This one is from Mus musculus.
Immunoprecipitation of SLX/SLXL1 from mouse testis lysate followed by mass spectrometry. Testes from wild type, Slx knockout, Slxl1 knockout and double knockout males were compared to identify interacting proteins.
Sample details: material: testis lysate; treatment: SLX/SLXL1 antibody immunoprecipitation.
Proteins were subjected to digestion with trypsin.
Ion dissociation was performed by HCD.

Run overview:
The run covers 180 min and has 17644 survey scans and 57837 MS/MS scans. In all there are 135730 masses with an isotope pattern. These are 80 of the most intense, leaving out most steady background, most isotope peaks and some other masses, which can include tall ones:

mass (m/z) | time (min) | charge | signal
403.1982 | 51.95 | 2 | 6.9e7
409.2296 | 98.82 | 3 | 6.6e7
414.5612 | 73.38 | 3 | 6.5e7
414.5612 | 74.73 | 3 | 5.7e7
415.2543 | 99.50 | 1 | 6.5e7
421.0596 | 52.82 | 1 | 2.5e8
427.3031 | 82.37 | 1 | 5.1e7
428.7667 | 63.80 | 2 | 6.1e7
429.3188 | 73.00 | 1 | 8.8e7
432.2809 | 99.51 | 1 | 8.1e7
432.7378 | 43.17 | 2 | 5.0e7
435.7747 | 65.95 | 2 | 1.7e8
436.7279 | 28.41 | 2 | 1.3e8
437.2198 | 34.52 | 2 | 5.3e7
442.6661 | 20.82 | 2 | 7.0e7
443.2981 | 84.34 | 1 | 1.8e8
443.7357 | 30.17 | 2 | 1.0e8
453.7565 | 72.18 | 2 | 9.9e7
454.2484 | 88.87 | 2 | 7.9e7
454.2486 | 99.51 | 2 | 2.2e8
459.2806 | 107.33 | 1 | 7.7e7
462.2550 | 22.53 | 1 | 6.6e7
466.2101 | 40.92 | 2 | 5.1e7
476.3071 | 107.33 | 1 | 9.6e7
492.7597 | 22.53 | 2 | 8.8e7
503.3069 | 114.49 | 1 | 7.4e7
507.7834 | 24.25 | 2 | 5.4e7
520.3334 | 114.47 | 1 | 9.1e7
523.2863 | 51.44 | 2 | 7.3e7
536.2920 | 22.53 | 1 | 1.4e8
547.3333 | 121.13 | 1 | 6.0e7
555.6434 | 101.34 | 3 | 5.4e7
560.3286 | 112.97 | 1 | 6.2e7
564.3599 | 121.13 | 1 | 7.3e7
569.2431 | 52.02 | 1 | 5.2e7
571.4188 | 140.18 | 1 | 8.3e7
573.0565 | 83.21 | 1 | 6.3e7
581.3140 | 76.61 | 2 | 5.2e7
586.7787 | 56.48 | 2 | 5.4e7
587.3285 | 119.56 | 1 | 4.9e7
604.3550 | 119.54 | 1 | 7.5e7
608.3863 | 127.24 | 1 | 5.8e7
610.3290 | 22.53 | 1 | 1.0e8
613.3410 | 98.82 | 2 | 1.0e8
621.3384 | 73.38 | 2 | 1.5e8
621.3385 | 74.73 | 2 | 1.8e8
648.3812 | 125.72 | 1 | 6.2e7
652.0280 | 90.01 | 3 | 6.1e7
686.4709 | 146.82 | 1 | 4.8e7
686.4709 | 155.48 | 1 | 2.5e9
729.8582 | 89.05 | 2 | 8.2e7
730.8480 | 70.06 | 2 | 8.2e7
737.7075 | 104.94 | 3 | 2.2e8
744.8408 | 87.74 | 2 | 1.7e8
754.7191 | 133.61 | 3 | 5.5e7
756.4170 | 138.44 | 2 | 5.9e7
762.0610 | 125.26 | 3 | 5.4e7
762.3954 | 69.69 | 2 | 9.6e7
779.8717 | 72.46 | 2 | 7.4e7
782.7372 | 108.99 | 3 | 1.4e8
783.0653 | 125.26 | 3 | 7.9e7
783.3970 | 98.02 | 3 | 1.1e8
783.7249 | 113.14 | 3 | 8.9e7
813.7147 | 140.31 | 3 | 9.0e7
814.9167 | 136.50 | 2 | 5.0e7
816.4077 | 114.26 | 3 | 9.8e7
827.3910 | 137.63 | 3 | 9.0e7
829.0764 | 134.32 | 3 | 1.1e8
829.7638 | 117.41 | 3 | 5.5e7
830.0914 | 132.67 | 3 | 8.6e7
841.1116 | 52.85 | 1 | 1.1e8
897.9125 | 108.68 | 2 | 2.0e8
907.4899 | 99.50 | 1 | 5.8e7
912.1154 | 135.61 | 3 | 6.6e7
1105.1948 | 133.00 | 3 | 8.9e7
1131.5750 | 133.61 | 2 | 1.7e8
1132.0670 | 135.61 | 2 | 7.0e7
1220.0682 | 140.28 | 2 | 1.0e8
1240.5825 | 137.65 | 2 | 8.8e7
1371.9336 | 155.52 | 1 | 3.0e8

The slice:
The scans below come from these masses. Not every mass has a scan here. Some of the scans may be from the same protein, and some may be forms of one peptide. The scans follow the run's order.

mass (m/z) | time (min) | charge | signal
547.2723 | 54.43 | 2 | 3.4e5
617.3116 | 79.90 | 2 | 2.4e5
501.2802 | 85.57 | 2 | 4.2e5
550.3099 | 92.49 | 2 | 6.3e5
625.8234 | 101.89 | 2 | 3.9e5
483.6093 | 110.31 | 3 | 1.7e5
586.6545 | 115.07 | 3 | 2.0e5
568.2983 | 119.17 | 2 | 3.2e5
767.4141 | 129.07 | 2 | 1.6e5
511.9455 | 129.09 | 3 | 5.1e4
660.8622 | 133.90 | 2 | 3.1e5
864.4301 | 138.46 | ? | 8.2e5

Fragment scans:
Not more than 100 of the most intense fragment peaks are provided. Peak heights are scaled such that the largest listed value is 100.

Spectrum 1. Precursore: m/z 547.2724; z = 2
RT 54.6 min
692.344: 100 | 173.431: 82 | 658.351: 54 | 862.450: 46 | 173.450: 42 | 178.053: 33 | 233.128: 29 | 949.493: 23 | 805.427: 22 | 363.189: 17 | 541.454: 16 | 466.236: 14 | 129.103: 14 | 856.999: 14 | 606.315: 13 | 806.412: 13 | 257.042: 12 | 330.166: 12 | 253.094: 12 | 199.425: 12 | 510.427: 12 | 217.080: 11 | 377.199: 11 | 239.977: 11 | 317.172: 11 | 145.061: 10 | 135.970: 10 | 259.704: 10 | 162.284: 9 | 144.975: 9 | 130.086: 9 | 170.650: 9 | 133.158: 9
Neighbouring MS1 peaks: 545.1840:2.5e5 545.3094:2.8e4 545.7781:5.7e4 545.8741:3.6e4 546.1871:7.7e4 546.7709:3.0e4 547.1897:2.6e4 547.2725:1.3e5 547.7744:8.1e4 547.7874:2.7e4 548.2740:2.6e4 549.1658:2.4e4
Peak annotations: y1-H2O 129.103, y1-NH3 130.086, b2 145.061, internal LSE 330.166, y3 363.189, y9-H2O 2+ 466.236, y6 692.344, y7 805.427, y8 862.450, y9 949.493
Call: GSSGLSELSEK
ID confidence: 99%
Source protein: Coiled-coil domain-containing protein 63 (Ccdc63, Q8CDV6)

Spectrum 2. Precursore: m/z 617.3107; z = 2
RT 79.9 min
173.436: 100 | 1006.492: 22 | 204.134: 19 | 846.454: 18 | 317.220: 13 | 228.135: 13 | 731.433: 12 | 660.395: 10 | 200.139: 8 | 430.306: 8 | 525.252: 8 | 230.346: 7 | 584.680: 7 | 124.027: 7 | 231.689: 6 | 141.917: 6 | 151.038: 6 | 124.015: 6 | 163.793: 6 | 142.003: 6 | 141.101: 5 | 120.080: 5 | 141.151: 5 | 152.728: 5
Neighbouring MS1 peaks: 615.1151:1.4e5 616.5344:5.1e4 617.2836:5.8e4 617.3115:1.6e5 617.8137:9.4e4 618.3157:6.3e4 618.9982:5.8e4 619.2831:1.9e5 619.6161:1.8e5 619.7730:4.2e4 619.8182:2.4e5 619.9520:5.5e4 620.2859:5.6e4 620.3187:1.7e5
Peak annotations: a2 200.139, y2 204.134, b2 228.135, y3 317.220, y4 430.306, y6 660.395, y7 731.433, y8 846.454, y9 1006.492
Call: INC[+57.0215]DATEILGK
ID confidence: 99%
Source protein: Coiled-coil domain-containing protein 63 (Ccdc63, Q8CDV6)

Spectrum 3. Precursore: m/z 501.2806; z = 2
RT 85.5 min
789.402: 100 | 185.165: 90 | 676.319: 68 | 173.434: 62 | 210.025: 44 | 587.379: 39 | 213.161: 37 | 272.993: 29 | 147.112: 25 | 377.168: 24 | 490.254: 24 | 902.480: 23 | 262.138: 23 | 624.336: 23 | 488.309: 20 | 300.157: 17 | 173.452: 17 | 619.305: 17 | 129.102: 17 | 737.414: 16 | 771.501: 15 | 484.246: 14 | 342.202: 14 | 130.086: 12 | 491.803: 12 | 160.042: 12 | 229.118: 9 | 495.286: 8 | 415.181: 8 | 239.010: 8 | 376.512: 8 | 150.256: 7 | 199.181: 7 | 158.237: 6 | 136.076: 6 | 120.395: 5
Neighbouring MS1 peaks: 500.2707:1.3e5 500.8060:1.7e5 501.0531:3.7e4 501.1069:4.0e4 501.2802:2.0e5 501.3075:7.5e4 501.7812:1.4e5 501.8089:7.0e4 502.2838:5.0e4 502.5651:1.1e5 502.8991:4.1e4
Peak annotations: y1-H2O 129.102, y1-NH3 130.086, y1 147.112, a2 185.165, b2 213.161, internal LD 229.118, y2 262.138, internal LGE 300.157, y3 377.168, internal GELD 415.181, y4 490.254, y5 619.305, y6 676.319, y7 789.402, y8 902.480
Call: VLLGELDDK
ID confidence: 99%
Source protein: Coiled-coil domain-containing protein 63 (Ccdc63, Q8CDV6)

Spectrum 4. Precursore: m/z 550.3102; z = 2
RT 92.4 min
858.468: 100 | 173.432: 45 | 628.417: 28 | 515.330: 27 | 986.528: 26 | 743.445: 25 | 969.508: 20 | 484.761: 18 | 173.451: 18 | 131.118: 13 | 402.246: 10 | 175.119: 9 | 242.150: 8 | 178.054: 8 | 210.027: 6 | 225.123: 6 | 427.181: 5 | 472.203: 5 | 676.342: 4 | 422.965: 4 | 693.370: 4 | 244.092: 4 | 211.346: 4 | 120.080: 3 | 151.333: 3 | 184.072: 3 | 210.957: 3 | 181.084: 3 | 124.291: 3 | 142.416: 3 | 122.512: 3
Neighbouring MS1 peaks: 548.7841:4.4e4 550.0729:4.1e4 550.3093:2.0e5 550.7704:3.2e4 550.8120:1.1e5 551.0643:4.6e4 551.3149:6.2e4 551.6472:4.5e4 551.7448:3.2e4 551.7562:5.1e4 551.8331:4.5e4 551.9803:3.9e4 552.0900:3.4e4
Peak annotations: y1 175.119, b2-NH3 225.123, b2 242.150, internal QD 244.092, y3 402.246, b4 472.203, y8-H2O 2+ 484.761, y4 515.330, y5 628.417, y6 743.445, y7 858.468, y8-NH3 969.508, y8 986.528
Call: IQDDIINLR
ID confidence: 99%
Source protein: Coiled-coil domain-containing protein 63 (Ccdc63, Q8CDV6)

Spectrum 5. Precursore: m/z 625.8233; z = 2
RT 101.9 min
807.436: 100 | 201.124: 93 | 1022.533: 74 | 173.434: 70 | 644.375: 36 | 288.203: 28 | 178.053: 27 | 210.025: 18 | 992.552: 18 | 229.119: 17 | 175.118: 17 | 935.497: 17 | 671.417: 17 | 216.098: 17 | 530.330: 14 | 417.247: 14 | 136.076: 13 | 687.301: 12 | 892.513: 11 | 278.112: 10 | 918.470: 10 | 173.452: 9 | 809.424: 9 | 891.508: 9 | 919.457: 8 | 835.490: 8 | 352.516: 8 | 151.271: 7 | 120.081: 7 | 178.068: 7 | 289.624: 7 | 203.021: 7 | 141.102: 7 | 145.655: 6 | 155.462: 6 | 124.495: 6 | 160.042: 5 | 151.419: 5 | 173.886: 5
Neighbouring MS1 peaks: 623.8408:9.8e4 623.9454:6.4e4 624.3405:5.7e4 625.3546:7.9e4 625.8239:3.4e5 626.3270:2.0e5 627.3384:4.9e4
Peak annotations: immonium Y 136.076, y1 175.118, a2 201.124, internal SQ 216.098, b2 229.119, internal YN 278.112, y2 288.203, y3 417.247, y4 530.330, y5 644.375, y6 807.436, y7-NH3 918.470, y7 935.497, y8 1022.533
Call: DISQYNLEIR
ID confidence: 99%
Source protein: Coiled-coil domain-containing protein 63 (Ccdc63, Q8CDV6)

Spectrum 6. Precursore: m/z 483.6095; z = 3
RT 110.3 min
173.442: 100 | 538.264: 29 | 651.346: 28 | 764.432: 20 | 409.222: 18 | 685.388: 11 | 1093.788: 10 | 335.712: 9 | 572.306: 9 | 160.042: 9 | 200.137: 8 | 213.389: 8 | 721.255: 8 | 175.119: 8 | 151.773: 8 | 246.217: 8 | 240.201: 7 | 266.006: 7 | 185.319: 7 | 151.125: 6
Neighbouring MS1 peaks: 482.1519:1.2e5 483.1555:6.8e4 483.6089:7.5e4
Peak annotations: y1 175.119, y3 409.222, y4 538.264, b5 572.306, y5 651.346, b6 685.388, y6 764.432
Call: KTNDLLLLESFR
ID confidence: 99%
Source protein: Coiled-coil domain-containing protein 63 (Ccdc63, Q8CDV6)

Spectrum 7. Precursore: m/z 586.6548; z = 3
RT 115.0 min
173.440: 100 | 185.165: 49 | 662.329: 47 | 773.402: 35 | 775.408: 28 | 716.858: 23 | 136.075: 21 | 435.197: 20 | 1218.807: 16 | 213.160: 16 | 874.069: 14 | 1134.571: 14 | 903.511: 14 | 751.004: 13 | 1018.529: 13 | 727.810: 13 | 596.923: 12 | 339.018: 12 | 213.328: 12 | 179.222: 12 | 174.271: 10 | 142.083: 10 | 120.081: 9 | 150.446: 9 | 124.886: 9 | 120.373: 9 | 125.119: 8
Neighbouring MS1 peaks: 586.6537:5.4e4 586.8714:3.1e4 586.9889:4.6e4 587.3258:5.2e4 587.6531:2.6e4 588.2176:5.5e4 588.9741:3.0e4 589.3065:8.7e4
Compared with scan 3, the neutral mass is about 756.40 Da heavier. Recurring here: that scan's b2. Moved by the same mass: scan 3's y1 to 903.511 (y7 here), y2 to 1018.529 (y8 here).
Peak annotations: a2 185.165, b2 213.160, y3 435.197, y5 662.329, y12 2+ 716.858, y13 2+ 773.402, y6 775.408, y7 903.511, y8 1018.529
Call: VLLGELDDKIVQMER
ID confidence: 99%
Source protein: Coiled-coil domain-containing protein 63 (Ccdc63, Q8CDV6)

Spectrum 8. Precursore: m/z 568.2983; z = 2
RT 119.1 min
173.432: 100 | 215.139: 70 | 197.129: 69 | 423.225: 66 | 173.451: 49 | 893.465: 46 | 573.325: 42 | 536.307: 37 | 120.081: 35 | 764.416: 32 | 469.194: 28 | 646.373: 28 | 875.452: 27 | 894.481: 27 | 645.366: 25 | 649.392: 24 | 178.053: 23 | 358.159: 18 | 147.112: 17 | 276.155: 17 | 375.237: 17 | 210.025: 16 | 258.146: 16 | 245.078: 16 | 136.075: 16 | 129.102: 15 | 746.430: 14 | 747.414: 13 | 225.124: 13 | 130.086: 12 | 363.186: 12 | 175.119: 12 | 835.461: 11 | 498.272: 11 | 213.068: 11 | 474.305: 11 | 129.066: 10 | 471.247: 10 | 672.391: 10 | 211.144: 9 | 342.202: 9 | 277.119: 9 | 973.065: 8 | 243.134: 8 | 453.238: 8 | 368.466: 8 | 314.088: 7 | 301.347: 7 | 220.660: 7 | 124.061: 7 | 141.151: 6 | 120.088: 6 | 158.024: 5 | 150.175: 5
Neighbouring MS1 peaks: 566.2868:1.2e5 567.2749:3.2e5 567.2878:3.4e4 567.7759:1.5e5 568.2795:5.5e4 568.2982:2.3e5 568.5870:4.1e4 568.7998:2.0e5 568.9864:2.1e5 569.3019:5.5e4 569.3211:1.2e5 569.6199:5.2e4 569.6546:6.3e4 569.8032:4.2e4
Peak annotations: immonium F 120.081, y1-H2O 129.102, y1-NH3 130.086, y1 147.112, a2 215.139, b2-H2O 225.124, b2 243.134, y2-H2O 258.146, y2 276.155, internal DLL 342.202, internal IED 358.159, y3 423.225, b4-H2O 469.194, internal IEDL 471.247, y4 536.307, y5 649.392, y6 764.416, y7-H2O 875.452, y7 893.465
Call: EIEDLLFEK
ID confidence: 99%
Source protein: Coiled-coil domain-containing protein 63 (Ccdc63, Q8CDV6)

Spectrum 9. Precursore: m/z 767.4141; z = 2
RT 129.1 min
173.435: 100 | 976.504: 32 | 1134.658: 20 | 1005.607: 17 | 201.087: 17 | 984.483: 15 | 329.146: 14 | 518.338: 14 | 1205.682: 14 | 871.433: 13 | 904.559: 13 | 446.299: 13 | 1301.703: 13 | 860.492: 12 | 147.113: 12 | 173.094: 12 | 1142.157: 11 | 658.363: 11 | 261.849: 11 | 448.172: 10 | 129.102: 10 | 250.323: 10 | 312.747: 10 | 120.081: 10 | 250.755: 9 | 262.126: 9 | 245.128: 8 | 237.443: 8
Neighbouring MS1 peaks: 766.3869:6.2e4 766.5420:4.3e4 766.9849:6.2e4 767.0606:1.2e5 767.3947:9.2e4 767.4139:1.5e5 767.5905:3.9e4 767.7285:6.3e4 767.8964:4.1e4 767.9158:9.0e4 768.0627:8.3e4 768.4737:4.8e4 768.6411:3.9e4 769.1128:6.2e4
Peak annotations: y1-H2O 129.102, y1 147.113, a2 173.094, b2 201.087, b3 329.146, y4 446.299, y12-H2O 2+ 658.363, y8 904.559, y9 1005.607, y10 1134.658, y11 1205.682
Call: AEQAETTMLLSLVK
ID confidence: 99%
Source protein: Coiled-coil domain-containing protein 63 (Ccdc63, Q8CDV6)

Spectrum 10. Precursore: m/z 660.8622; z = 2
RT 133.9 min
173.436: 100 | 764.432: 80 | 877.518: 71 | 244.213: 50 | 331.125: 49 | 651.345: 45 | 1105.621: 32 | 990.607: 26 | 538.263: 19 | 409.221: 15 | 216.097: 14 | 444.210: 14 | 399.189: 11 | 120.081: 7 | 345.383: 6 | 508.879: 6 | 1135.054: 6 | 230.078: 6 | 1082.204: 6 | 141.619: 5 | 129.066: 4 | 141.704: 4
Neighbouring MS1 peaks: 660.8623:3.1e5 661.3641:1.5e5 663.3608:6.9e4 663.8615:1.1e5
Compared with scan 6, this peptide measures about 128.10 Da lighter. Shared peaks include that scan's y3, y4, y5 and y6. Shifted by that mass: that scan's b5 to 444.210 (b4 here).
Peak annotations: immonium F 120.081, b2 216.097, internal ND 230.078, b3 331.125, y3 409.221, b4 444.210, y4 538.263, y5 651.345, y6 764.432, y7 877.518, y8 990.607, y9 1105.621
Call: TNDLLLLESFR
ID confidence: 99%
Source protein: Coiled-coil domain-containing protein 63 (Ccdc63, Q8CDV6)

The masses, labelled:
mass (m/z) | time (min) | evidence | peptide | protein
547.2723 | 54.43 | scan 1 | GSSGLSELSEK | Ccdc63
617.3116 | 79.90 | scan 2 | INC[+57.0215]DATEILGK | Ccdc63
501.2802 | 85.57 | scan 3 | VLLGELDDK | Ccdc63
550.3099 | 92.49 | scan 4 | IQDDIINLR | Ccdc63
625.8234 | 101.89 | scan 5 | DISQYNLEIR | Ccdc63
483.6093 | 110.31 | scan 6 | KTNDLLLLESFR | Ccdc63
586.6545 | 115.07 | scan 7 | VLLGELDDKIVQMER | Ccdc63
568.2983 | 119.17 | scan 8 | EIEDLLFEK | Ccdc63
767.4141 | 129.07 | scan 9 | AEQAETTMLLSLVK | Ccdc63
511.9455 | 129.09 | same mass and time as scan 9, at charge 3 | AEQAETTMLLSLVK | Ccdc63
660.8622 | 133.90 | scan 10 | TNDLLLLESFR | Ccdc63
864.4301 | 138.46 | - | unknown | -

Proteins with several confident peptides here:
- Scans 1, 2, 3, 4, 5, 6, 7, 8, 9 and 10: 10 peptides of Coiled-coil domain-containing protein 63 (Ccdc63, Q8CDV6). These scans cover residues 8-18, 65-78, 112-126, 178-186, 238-247, 354-362, 418-428 and 450-461 of its 558 residues.